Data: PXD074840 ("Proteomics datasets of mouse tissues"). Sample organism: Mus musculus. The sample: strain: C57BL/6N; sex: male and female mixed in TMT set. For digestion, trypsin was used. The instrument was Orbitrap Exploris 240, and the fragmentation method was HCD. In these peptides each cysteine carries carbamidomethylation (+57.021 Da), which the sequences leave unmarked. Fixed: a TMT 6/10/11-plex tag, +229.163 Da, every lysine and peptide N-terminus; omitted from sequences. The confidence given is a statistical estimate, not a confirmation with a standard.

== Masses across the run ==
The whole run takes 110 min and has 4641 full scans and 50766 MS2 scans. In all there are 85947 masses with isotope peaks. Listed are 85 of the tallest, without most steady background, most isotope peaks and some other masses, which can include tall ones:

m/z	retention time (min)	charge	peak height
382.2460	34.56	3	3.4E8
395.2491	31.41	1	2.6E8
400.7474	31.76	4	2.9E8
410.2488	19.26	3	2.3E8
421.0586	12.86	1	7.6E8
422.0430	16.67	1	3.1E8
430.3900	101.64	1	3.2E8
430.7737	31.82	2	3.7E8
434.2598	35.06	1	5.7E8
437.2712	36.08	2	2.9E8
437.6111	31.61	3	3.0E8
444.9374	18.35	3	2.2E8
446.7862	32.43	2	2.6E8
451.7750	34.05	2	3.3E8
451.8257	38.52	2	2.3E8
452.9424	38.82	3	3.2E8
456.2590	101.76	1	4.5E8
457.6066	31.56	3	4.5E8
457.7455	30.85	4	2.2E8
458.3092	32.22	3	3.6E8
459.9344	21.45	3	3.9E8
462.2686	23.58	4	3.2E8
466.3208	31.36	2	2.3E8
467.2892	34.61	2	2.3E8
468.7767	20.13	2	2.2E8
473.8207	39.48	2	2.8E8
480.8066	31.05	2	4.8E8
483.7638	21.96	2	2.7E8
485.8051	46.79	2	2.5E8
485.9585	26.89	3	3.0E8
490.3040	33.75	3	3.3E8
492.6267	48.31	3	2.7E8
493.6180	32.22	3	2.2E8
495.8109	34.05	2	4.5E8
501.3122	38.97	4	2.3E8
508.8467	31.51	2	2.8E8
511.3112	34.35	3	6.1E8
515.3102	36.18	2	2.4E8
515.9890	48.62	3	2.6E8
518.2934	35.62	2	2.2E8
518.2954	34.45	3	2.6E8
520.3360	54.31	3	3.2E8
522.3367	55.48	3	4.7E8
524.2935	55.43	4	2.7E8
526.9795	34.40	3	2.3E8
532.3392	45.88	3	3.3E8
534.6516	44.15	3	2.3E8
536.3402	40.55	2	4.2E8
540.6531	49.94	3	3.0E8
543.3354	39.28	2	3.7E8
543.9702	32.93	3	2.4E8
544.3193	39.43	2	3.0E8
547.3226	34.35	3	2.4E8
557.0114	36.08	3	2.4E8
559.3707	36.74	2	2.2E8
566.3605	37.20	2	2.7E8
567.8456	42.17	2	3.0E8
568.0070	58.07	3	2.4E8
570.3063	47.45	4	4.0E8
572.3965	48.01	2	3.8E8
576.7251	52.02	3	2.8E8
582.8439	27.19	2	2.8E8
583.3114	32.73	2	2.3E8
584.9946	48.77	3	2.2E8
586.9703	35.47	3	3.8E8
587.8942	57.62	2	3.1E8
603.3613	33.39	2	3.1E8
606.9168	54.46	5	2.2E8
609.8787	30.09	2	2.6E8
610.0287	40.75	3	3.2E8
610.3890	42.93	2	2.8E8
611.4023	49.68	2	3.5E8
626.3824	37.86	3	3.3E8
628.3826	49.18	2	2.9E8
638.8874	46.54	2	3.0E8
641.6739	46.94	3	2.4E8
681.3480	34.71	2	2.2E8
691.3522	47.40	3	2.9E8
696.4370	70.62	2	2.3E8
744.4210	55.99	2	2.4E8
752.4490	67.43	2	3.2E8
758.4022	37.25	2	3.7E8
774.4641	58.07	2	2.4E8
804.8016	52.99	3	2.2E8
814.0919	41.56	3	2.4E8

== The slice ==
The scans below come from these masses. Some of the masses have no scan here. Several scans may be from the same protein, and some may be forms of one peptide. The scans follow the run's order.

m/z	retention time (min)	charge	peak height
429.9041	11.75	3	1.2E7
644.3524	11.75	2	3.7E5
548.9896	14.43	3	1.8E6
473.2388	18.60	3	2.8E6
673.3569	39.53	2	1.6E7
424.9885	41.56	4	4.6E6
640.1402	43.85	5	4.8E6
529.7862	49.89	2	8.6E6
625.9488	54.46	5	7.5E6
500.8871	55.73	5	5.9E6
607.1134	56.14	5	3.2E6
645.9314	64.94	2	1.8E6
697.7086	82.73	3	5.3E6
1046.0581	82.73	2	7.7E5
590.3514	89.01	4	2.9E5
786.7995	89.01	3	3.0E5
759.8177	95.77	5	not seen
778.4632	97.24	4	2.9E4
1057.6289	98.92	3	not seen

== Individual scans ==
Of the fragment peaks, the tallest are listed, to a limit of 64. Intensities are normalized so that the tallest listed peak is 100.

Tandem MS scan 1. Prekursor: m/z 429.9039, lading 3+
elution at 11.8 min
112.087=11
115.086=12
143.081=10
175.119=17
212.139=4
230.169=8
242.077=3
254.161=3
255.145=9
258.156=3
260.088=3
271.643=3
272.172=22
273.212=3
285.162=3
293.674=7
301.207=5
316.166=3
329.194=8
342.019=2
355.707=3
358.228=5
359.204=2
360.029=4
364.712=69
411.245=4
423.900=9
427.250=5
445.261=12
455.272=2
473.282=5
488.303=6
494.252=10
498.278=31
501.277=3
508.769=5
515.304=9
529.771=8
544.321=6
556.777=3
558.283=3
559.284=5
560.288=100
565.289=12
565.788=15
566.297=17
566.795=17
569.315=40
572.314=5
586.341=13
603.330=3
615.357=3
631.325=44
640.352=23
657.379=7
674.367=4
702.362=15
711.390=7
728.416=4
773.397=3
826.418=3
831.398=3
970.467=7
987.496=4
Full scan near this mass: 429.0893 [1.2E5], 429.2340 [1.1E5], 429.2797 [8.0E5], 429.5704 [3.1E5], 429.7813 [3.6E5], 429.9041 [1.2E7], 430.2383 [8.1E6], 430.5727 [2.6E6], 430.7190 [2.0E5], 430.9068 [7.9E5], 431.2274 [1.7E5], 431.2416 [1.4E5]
Annotation: 175.119 y1 | 272.172 y2 | 515.304 y4 | 258.156 y4^2 | 586.341 y5 | 293.674 y5^2 | 657.379 y6 | 329.194 y6^2 | 728.416 y7 | 364.712 y7^2 | 987.496 y10 | 494.252 y10^2 | 301.207 b1 | 358.228 b2 | 445.261 b3 | 560.288 b4 | 631.325 b5 | 702.362 b6 | 773.397 b7 | 508.769 b9^2 | 254.161 y2-H2O | 255.145 y2-NH3 | 411.245 y3-NH3 | 498.278 y4-NH3 | 569.315 y5-NH3 | 285.162 y5-NH3^2 | 640.352 y6-NH3 | 711.390 y7-NH3 | 355.707 y7-H2O^2 | 826.418 y8-NH3 | 970.467 y10-NH3 | 427.250 b3-H2O | 273.212 a1 | 603.330 a5 | 674.367 a6 | 423.900 p-H2O^3 | 115.086 int(AA-CO) | 143.081 int(AA) | 242.077 int(GSD-H2O) | 260.088 int(GSD) | 112.087 imm(R-NH3) | 230.169 whole tag
Best candidate: AGSDAAASRPR - 0.99

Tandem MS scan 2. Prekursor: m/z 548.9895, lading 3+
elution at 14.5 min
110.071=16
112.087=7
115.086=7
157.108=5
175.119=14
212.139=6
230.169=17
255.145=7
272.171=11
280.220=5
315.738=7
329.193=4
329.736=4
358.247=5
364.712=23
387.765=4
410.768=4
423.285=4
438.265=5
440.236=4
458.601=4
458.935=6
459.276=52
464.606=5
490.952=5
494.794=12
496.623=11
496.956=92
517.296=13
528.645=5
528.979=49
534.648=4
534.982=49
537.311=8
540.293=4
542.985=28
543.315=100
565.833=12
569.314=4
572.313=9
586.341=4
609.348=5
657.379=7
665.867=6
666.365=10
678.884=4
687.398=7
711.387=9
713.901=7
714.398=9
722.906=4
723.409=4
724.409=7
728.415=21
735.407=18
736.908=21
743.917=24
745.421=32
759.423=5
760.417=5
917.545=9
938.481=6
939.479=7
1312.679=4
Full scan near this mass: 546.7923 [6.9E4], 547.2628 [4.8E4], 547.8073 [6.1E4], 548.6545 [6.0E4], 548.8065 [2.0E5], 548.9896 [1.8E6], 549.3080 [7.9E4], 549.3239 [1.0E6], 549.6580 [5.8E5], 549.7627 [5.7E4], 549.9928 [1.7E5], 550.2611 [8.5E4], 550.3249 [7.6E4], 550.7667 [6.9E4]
Compared with scan 1, this peptide measures about 357.26 Da heavier. The peaks in common include scan 1's y1, y2, y5, y6, y6^2, y7 and y7^2. Moved by the same mass, divided by the ion's charge: scan 1's b4 to 917.545 (b5 here), b9^2 to 687.398 (b10^2 here).
Annotation: 175.119 y1 | 272.171 y2 | 586.341 y5 | 657.379 y6 | 329.193 y6^2 | 728.415 y7 | 364.712 y7^2 | 329.736 b2^2 | 358.247 b3^2 | 917.545 b5 | 459.276 b5^2 | 494.794 b6^2 | 565.833 b8^2 | 609.348 b9^2 | 687.398 b10^2 | 157.108 y1-H2O | 255.145 y2-NH3 | 569.314 y5-NH3 | 711.387 y7-NH3 | 678.884 b10-NH3^2 | 542.985 p-H2O^3 | 543.315 p-NH3^3 | 112.087 imm(R-NH3) | 230.169 whole tag
Best candidate: KAGSDAAASRPR - 0.99

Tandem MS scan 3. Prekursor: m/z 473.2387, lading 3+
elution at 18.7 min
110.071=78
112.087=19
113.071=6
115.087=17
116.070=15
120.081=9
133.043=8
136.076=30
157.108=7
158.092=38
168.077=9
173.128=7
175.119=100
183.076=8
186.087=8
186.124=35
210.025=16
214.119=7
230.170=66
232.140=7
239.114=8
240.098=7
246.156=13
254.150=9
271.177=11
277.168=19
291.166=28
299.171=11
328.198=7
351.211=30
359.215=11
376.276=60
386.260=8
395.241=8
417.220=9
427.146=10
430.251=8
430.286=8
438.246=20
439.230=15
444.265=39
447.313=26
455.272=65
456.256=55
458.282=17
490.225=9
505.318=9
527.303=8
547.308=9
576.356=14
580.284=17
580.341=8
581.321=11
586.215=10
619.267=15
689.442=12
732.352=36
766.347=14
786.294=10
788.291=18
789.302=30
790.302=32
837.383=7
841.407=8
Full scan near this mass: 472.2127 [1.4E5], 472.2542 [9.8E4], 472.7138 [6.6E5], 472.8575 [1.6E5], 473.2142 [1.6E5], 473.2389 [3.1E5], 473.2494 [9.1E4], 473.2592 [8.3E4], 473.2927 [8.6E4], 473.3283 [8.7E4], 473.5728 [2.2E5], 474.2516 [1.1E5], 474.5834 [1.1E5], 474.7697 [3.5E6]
Annotation: 175.119 y1 | 417.220 y4 | 580.284 y5 | 766.347 y7 | 837.383 y8 | 444.265 b2 | 581.321 b3 | 291.166 b3^2 | 157.108 y1-H2O | 158.092 y1-NH3 | 110.071 imm(H) | 112.087 imm(R-NH3) | 136.076 imm(Y) | 230.170 whole tag
Best candidate: VDHAGEYGANR - 0.99

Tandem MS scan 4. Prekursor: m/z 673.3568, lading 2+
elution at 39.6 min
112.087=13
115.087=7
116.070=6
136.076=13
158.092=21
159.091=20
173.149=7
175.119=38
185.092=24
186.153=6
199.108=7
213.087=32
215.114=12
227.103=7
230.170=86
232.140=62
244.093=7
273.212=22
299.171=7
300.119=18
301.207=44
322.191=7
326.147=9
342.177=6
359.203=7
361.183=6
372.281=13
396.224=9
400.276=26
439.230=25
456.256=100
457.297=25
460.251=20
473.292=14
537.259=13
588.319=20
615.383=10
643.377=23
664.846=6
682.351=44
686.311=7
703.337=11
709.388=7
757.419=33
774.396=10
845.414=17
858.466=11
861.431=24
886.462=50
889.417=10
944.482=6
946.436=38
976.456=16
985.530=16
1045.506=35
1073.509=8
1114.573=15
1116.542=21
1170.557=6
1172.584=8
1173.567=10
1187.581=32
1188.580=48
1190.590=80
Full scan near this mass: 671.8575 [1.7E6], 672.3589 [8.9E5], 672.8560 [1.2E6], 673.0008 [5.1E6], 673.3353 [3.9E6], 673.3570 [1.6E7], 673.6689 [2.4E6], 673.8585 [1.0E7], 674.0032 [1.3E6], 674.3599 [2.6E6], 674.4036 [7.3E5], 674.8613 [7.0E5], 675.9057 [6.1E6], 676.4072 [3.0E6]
Annotation: 175.119 y1 | 232.140 y2 | 361.183 y3 | 460.251 y4 | 703.337 y6 | 889.417 y7 | 946.436 y8 | 1045.506 y9 | 301.207 b1 | 400.276 b2 | 457.297 b3 | 643.377 b4 | 757.419 b5 | 886.462 b6 | 985.530 b7 | 1114.573 b8 | 158.092 y1-NH3 | 215.114 y2-NH3 | 686.311 y6-NH3 | 273.212 a1 | 372.281 a2 | 615.383 a4 | 858.466 a6 | 664.846 p-NH3^2 | 244.093 int(NE) | 112.087 imm(R-NH3) | 159.091 imm(W) | 230.170 whole tag
Best candidate: AVGWNEVEGR - 0.99

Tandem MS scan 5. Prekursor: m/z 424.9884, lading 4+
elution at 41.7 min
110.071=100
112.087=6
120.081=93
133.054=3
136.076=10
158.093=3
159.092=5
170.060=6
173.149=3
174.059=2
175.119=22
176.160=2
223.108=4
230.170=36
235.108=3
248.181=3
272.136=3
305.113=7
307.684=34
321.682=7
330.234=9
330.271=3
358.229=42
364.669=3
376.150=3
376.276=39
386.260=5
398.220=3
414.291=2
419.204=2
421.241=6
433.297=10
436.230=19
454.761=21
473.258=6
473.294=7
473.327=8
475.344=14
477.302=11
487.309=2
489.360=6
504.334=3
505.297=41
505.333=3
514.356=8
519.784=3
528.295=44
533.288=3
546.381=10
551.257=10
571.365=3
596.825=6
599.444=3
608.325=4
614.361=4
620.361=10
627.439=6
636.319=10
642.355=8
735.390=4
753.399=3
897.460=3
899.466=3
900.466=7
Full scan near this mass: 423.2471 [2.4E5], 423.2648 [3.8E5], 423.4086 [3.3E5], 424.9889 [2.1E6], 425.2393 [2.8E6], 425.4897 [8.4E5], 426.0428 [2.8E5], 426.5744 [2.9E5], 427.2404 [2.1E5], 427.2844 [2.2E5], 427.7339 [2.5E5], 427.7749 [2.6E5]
Annotation: 175.119 y1 | 436.230 y3 | 551.257 y4 | 454.761 y5^2 | 528.295 y6^2 | 596.825 y7^2 | 398.220 y7^3 | 358.229 b1 | 505.297 b2 | 642.355 b3 | 321.682 b3^2 | 421.241 b6^3 | 158.093 y1-NH3 | 272.136 y2-NH3 | 419.204 y3-NH3 | 519.784 y6-NH3^2 | 753.399 b8-NH3^2 | 330.234 a1 | 477.302 a2 | 614.361 a3 | 473.294 int(KD) | 505.333 int(FK) | 620.361 int(FKD) | 110.071 imm(H) | 112.087 imm(R-NH3) | 120.081 imm(F) | 230.170 whole tag
Best candidate: QFHFKDFNR - 0.99

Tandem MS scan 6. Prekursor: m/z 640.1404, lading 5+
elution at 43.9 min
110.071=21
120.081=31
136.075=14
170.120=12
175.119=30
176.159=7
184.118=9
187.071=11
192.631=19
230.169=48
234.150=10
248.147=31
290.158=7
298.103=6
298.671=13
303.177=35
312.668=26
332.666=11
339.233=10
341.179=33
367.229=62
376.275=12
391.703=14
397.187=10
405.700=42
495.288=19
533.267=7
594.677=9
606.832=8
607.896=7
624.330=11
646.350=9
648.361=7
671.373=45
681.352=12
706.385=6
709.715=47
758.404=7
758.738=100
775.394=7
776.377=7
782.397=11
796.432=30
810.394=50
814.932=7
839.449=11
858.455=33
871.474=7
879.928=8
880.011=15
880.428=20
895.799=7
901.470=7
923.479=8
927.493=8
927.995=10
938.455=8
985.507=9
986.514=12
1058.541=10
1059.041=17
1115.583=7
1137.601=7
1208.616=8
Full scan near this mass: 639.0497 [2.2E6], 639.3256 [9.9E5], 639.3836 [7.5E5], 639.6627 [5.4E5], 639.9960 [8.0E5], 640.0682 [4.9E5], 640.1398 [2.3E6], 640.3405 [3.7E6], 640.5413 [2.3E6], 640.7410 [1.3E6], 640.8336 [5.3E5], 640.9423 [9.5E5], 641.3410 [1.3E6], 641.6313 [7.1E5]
Annotation: 175.119 y1 | 303.177 y2 | 533.267 y4 | 646.350 y5 | 775.394 y6 | 938.455 y7 | 648.361 y8^2 | 594.677 y10^3 | 671.373 y12^3 | 709.715 y13^3 | 1137.601 y14^2 | 758.738 y14^3 | 796.432 y15^3 | 839.449 y16^3 | 858.455 y17^3 | 901.470 y18^3 | 367.229 b1 | 184.118 b1^2 | 495.288 b2 | 248.147 b2^2 | 624.330 b3 | 312.668 b3^2 | 681.352 b4 | 341.179 b4^2 | 810.394 b5 | 405.700 b5^2 | 923.479 b6 | 332.666 b4-NH3^2 | 397.187 b5-NH3^2 | 339.233 a1 | 782.397 a5 | 187.071 int(EG) | 110.071 imm(H) | 120.081 imm(F) | 136.075 imm(Y) | 230.169 whole tag
Best candidate: HQEGEIFDTEKEKYEITEQR - 0.99

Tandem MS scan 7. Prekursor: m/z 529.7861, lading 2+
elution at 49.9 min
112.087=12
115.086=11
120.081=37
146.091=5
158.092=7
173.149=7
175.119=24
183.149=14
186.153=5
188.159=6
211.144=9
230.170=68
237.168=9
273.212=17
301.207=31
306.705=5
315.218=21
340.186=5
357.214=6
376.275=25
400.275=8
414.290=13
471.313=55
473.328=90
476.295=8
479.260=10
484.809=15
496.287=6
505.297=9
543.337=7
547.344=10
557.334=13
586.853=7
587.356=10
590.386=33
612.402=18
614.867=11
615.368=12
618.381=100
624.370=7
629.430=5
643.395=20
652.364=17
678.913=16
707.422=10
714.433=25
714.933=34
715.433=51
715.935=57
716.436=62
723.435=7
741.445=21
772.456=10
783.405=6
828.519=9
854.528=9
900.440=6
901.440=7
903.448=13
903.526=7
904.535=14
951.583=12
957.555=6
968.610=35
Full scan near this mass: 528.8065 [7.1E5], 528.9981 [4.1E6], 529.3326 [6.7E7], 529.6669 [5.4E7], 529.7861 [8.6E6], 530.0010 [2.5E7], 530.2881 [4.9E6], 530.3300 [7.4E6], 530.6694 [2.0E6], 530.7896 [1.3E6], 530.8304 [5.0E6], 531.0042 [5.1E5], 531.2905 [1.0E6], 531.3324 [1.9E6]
Annotation: 175.119 y1 | 301.207 b1 | 505.297 b3 | 652.364 b4 | 783.405 b5 | 158.092 y1-NH3 | 273.212 a1 | 624.370 a4 | 112.087 imm(R-NH3) | 120.081 imm(F) | 230.170 whole tag
Best candidate: AFGFMTR - 0.90

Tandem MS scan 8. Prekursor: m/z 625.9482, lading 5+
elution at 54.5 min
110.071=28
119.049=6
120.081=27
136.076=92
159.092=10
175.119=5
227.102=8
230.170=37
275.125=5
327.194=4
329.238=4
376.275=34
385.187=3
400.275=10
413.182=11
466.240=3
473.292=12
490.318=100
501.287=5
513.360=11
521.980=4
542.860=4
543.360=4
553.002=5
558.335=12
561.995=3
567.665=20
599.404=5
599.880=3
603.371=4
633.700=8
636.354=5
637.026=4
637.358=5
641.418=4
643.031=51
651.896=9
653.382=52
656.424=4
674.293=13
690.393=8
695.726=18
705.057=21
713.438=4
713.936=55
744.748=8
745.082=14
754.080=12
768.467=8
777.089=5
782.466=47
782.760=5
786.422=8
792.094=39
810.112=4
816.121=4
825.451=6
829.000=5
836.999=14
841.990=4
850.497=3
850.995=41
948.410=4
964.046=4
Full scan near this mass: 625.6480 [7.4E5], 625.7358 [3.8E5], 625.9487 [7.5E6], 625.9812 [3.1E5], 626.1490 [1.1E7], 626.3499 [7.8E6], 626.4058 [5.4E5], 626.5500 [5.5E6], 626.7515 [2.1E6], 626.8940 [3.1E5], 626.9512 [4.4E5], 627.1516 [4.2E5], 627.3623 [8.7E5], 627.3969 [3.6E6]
Annotation: 376.275 y1 | 490.318 y2 | 653.382 y3 | 327.194 y3^2 | 329.238 b1 | 400.275 b2 | 513.360 b3 | 641.418 b4 | 599.880 b7^2 | 656.424 b8^2 | 713.936 b9^2 | 782.466 b10^2 | 521.980 b10^3 | 850.995 b11^2 | 567.665 b11^3 | 964.046 b13^2 | 643.031 b13^3 | 705.057 b14^3 | 754.080 b15^3 | 792.094 b16^3 | 473.292 y2-NH3 | 636.354 y3-NH3 | 841.990 b11-H2O^2 | 227.102 int(PE) | 275.125 int(HH) | 413.182 int(PEW) | 674.293 int(PEWFN) | 110.071 imm(H) | 120.081 imm(F) | 136.076 imm(Y) | 159.092 imm(W) | 230.170 whole tag
Best candidate: VALQAEKLDHHPEWFNVYNK - 0.99

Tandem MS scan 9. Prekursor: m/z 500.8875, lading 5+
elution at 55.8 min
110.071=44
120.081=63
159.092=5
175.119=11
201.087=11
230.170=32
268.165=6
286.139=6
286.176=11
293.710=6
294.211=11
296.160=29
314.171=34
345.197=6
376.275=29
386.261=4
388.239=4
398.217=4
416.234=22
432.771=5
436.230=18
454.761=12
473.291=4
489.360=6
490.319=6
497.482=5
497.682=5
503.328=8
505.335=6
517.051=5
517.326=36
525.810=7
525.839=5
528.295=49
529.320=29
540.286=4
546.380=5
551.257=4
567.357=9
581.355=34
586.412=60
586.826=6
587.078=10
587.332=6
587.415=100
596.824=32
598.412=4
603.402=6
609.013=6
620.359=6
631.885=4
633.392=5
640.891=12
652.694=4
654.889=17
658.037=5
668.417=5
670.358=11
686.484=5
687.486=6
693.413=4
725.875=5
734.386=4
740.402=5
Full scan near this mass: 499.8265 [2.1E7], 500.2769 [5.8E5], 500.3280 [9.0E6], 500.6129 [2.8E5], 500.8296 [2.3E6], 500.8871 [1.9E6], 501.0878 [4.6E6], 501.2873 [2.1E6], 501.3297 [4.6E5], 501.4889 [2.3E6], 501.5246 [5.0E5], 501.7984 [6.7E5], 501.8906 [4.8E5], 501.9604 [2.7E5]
Relative to scan 5, the neutral mass is about 803.48 Da heavier. The peaks in common include scan 5's y1, y3, y4, y5^2, y6^2, y7^2 and y7^3.
Annotation: 175.119 y1 | 436.230 y3 | 551.257 y4 | 454.761 y5^2 | 528.295 y6^2 | 596.824 y7^2 | 398.217 y7^3 | 670.358 y8^2 | 734.386 y9^2 | 609.013 y10^3 | 658.037 y11^3 | 345.197 b1 | 416.234 b2 | 529.320 b3 | 517.326 b5^2 | 581.355 b6^2 | 654.889 b7^2 | 725.875 y9-NH3^2 | 388.239 a2 | 497.482 p-NH3^5 | 473.291 int(KD) | 505.335 int(FK) | 620.359 int(FKD) | 633.392 int(FKQ) | 110.071 imm(H) | 120.081 imm(F) | 230.170 whole tag | 497.682 p-NH3^5 M+1
Best candidate: DAIFKQFHFKDFNR - 0.99

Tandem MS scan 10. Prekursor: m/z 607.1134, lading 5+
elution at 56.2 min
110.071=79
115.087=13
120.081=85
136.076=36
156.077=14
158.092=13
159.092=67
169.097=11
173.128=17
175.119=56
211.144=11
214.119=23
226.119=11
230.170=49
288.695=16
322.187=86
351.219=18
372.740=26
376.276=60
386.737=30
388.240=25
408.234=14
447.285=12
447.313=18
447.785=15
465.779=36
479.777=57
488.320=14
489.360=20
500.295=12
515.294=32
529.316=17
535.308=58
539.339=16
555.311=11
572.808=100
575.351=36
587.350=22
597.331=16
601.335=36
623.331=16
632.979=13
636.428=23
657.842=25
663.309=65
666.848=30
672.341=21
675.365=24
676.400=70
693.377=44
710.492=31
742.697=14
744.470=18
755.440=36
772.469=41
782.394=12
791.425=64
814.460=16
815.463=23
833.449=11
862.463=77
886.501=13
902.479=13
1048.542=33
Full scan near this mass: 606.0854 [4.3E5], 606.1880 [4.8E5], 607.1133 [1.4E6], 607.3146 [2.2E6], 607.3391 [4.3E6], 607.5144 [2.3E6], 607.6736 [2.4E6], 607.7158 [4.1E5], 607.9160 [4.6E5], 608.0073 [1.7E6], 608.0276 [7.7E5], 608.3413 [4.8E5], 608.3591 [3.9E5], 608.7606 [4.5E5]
Annotation: no ion series assigned
Best candidate: not identified

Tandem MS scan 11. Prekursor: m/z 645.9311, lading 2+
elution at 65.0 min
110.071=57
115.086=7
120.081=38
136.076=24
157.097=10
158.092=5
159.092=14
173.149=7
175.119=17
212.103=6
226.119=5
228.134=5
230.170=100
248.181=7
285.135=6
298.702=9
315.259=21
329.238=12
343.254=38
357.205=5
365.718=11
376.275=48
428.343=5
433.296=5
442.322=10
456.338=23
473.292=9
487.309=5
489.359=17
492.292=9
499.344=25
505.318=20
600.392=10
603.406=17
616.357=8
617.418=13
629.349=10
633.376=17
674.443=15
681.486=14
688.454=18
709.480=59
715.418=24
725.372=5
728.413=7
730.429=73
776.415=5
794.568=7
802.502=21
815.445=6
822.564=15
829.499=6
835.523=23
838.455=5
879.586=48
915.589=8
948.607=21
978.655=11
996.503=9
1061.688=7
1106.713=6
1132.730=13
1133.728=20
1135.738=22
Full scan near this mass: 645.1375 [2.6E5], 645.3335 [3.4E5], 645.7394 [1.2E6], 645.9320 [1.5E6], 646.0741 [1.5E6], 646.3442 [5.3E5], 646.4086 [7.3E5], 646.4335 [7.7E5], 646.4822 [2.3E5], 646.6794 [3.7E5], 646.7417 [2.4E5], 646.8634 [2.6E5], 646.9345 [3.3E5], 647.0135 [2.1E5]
Annotation: 376.275 y1 | 489.359 y2 | 617.418 y3 | 688.454 y4 | 835.523 y5 | 948.607 y6 | 343.254 b1 | 456.338 b2 | 603.406 b3 | 674.443 b4 | 802.502 b5 | 915.589 b6 | 600.392 y3-NH3 | 315.259 a1 | 428.343 a2 | 120.081 imm(F) | 230.170 whole tag
Best candidate: LLFAQLK - 0.99
Probable co-eluting peptide: VLGPLIGVQVPQEK, charge 3, m/z 645.74; its peaks: 442.322 b2 | 499.344 b3 | 505.318 y2 | 633.376 y3 | 709.480 b5 | 730.429 y4 | 822.564 b6 | 829.499 y5 | 879.586 b7 | 978.655 b8 | 1106.713 b9

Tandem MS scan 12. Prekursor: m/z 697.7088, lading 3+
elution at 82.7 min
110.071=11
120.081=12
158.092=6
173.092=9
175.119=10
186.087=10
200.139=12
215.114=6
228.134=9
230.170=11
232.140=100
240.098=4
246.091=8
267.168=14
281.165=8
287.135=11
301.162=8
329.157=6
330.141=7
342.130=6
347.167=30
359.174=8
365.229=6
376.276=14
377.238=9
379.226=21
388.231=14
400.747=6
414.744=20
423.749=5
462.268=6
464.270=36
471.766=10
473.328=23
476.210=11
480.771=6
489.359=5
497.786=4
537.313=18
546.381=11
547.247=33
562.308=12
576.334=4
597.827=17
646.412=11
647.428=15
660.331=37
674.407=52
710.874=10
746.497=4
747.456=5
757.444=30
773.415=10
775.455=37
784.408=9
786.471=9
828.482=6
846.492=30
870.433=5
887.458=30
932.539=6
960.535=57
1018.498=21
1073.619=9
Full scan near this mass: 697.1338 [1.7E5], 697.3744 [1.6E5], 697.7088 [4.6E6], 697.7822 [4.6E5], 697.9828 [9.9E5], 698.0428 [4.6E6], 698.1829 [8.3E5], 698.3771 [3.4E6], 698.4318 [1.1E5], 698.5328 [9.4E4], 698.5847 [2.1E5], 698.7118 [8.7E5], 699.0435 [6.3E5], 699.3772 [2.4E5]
Annotation: 175.119 y1 | 232.140 y2 | 377.238 b1 | 464.270 b2 | 674.407 b4 | 775.455 b5 | 846.492 b6 | 960.535 b7 | 1073.619 b8 | 158.092 y1-NH3 | 215.114 y2-NH3 | 329.157 y3-NH3 | 757.444 b5-H2O | 828.482 b6-H2O | 646.412 a4 | 747.456 a5 | 932.539 a7 | 173.092 int(TA) | 186.087 int(AN) | 200.139 int(NL-CO) | 228.134 int(NL) | 246.091 int(MN) | 287.135 int(TAN) | 359.174 int(NLM) | 120.081 imm(F) | 230.170 whole tag
Best candidate: FSPLTANLMNLLAENGR as its M+1 isotope - 0.90
Probable co-eluting peptide: QFAPIHAEAPEFIEMSVEQEILVTGIK, charge 5, m/z 697.78; its peaks: 376.276 y1 | 489.359 y2 | 546.381 y3 | 576.334 b3 | 647.428 y4 | 746.497 y5 | 786.471 b5

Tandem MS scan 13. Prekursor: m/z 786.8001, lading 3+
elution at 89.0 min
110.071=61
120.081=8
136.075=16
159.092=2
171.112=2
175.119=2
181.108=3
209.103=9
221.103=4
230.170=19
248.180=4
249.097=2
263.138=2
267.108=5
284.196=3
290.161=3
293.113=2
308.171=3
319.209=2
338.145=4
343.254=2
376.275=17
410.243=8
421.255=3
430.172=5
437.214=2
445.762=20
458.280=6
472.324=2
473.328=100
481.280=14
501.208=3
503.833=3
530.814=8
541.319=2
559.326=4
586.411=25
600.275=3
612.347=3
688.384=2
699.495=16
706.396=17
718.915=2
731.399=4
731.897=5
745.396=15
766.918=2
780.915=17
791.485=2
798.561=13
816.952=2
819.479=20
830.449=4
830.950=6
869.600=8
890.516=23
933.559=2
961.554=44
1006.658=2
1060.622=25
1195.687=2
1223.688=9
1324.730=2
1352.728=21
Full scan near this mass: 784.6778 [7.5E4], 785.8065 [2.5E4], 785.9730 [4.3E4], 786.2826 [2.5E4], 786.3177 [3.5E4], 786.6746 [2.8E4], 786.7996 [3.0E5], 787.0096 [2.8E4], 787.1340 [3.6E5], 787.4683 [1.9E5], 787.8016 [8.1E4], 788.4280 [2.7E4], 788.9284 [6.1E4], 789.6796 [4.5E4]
Annotation: 376.275 y1 | 473.328 y2 | 586.411 y3 | 699.495 y4 | 798.561 y5 | 869.600 y6 | 1006.658 y7 | 503.833 y7^2 | 343.254 b1 | 458.280 b2 | 559.326 b3 | 706.396 b4 | 819.479 b5 | 890.516 b6 | 961.554 b7 | 1060.622 b8 | 1223.688 b9 | 1352.728 b10 | 745.396 b11^2 | 780.915 b12^2 | 830.449 b13^2 | 541.319 b3-H2O | 688.384 b4-H2O | 791.485 a5 | 933.559 a7 | 1195.687 a9 | 1324.730 a10 | 171.112 int(AV) | 181.108 int(HA-CO) | 209.103 int(HA) | 249.097 int(EH-H2O) | 263.138 int(VY) | 267.108 int(EH) | 284.196 int(AVI) | 293.113 int(YE) | 308.171 int(HAV) | 338.145 int(EHA) | 421.255 int(HAVI) | 430.172 int(YEH) | 437.214 int(EHAV) | 501.208 int(YEHA) | 110.071 imm(H) | 120.081 imm(F) | 136.075 imm(Y) | 230.170 whole tag | 830.950 b13^2 M+1
Best candidate: LDTFLAAVYEHAVILPK - 0.99

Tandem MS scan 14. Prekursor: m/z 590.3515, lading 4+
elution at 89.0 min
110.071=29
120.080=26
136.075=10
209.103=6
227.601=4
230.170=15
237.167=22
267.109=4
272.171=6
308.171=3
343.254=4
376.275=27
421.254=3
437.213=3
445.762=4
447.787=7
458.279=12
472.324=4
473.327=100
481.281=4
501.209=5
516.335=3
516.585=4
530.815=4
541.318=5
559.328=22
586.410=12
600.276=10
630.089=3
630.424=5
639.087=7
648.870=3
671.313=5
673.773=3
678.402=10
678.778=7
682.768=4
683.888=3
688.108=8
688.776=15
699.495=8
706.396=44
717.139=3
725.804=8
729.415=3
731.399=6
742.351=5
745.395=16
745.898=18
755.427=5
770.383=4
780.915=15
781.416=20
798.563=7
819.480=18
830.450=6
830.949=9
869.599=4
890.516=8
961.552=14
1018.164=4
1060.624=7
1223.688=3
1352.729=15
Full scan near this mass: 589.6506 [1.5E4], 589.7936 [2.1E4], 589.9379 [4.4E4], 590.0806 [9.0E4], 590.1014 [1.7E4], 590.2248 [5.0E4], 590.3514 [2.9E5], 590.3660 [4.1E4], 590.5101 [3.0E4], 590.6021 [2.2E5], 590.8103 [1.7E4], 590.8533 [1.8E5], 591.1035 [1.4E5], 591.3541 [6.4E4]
The same neutral mass as scan 13, at another charge and at about the same time. Shared peaks include scan 13's b12^2, b13^2, y1, y2, y3, y4, y5 and y6.
Annotation: 376.275 y1 | 473.327 y2 | 237.167 y2^2 | 586.410 y3 | 699.495 y4 | 798.563 y5 | 869.599 y6 | 343.254 b1 | 458.279 b2 | 559.328 b3 | 706.396 b4 | 819.480 b5 | 890.516 b6 | 961.552 b7 | 1060.624 b8 | 1223.688 b9 | 1352.729 b10 | 745.395 b11^2 | 780.915 b12^2 | 830.450 b13^2 | 541.318 b3-H2O | 678.402 a4 | 209.103 int(HA) | 267.109 int(EH) | 308.171 int(HAV) | 421.254 int(HAVI) | 437.213 int(EHAV) | 501.209 int(YEHA) | 110.071 imm(H) | 120.080 imm(F) | 136.075 imm(Y) | 230.170 whole tag | 745.898 b11^2 M+1 | 781.416 b12^2 M+1 | 830.949 b13^2 M+1
Best candidate: LDTFLAAVYEHAVILPK - 0.99

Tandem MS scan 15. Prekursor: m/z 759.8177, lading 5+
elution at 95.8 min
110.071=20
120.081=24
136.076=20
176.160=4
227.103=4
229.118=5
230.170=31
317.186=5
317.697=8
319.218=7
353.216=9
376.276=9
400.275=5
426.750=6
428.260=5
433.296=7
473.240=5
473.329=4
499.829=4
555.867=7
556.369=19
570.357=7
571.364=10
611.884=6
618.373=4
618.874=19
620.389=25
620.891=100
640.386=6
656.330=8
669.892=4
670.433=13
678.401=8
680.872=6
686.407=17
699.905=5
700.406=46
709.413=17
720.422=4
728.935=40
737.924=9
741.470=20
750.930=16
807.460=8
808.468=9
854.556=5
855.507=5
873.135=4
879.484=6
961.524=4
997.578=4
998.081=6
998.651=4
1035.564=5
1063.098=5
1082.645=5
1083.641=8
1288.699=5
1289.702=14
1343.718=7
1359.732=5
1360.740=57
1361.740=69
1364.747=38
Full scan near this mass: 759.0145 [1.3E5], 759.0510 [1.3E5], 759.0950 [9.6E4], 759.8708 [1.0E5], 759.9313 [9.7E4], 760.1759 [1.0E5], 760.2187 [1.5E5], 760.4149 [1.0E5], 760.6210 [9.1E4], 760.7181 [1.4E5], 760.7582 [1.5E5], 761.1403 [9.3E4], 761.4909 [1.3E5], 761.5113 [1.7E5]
Annotation: 376.276 y1 | 997.578 y15^2 | 1063.098 y16^2 | 400.275 b2 | 317.697 b4^2 | 353.216 b5^2 | 426.750 b6^2 | 110.071 imm(H) | 120.081 imm(F) | 230.170 whole tag | 998.081 y15^2 M+1
Best candidate: GIPHAFVLDFSQEMATIVAEWINNRPPRK - 0.90

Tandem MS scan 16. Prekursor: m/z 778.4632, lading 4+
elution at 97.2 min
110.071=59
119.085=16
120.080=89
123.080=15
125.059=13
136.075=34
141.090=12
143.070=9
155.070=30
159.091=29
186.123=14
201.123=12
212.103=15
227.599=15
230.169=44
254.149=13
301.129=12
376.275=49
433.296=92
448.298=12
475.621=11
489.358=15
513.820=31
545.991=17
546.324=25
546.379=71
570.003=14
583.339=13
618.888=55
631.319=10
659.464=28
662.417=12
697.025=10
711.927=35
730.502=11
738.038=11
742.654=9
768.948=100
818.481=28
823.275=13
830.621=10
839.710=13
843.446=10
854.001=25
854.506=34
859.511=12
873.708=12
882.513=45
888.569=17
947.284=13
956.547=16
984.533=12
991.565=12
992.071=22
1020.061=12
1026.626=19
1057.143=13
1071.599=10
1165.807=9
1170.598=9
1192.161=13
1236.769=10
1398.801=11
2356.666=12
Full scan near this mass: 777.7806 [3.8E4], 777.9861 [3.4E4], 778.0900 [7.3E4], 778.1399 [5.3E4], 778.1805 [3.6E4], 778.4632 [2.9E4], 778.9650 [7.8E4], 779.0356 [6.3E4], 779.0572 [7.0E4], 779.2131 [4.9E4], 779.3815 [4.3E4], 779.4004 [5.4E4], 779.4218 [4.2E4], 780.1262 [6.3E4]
Annotation: 376.275 y1 | 433.296 y2 | 546.379 y3 | 659.464 y4 | 730.502 y5 | 888.569 y7 | 448.298 b6^2 | 1026.626 b7 | 513.820 b7^2 | 1236.769 b9 | 618.888 b9^2 | 711.927 b10^2 | 768.948 b11^2 | 818.481 b12^2 | 854.001 b13^2 | 882.513 b14^2 | 991.565 b16^2 | 201.123 int(TV) | 301.129 int(WN) | 120.080 imm(F) | 159.091 imm(W) | 230.169 whole tag | 854.506 b13^2 M+1 | 992.071 b16^2 M+1
Best candidate: VRPTVLMPLWNVAGFALGAGTALLGK - 0.99

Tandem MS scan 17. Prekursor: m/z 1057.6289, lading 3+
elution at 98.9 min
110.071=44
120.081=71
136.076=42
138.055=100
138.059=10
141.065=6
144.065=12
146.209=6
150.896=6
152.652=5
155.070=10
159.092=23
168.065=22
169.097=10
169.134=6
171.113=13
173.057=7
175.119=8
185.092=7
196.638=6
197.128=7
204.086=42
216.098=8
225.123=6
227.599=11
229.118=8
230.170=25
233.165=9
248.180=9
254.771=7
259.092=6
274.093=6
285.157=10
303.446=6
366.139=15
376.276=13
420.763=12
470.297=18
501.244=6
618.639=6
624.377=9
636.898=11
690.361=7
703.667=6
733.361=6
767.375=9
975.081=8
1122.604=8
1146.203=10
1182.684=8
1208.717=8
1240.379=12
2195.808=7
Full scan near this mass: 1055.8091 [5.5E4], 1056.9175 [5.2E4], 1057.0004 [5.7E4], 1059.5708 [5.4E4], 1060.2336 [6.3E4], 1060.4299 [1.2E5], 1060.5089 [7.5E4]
Annotation: no ion series assigned
Best candidate: unidentified

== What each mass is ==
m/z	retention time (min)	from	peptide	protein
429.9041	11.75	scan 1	AGSDAAASRPR	Rpl6
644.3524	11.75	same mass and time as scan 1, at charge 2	AGSDAAASRPR	Rpl6
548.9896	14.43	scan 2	KAGSDAAASRPR	Rpl6
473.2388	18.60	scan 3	VDHAGEYGANR	Coq7
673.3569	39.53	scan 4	AVGWNEVEGR	Pcbd1
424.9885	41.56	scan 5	QFHFKDFNR	Pcbd1
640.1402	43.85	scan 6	HQEGEIFDTEKEKYEITEQR	Rpl6
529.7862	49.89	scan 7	AFGFMTR	Pcbd1
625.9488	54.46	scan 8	VALQAEKLDHHPEWFNVYNK	Pcbd1
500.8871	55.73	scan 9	DAIFKQFHFKDFNR	Pcbd1
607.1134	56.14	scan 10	unassigned	-
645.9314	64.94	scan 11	LLFAQLK	Vnn1
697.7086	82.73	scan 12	FSPLTANLMNLLAENGR as its M+1 isotope	Atp5po
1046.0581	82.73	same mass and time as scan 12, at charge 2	FSPLTANLMNLLAENGR as its M+1 isotope	Atp5po
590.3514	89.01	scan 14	LDTFLAAVYEHAVILPK	Vnn1
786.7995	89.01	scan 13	LDTFLAAVYEHAVILPK	Vnn1
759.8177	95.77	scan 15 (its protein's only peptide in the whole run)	GIPHAFVLDFSQEMATIVAEWINNRPPRK	Ldah (rests on one peptide)
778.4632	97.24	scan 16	VRPTVLMPLWNVAGFALGAGTALLGK	Coq7
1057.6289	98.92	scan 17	unassigned	-

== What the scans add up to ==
- Scans 1, 2 and 6: 3 peptides of Large ribosomal subunit protein eL6 (Rpl6, P47911). These scans cover residues 18-29 and 235-254 of its 296 residues.
- Scans 3 and 16: 2 peptides of NADPH-dependent 3-demethoxyubiquinone 3-hydroxylase, mitochondrial (Coq7, P97478). These scans cover residues 55-65 and 106-131 of its 217 residues.
- Scans 4, 5, 7, 8 and 9: 5 peptides of Pterin-4-alpha-carbinolamine dehydratase (Pcbd1, P61458). These scans cover residues 22-72 of its 104 residues.
- Scans 11, 13 and 14: 2 peptides of Pantetheinase (Vnn1, Q9Z0K8). These scans cover residues 24-40 and 301-307 of its 512 residues.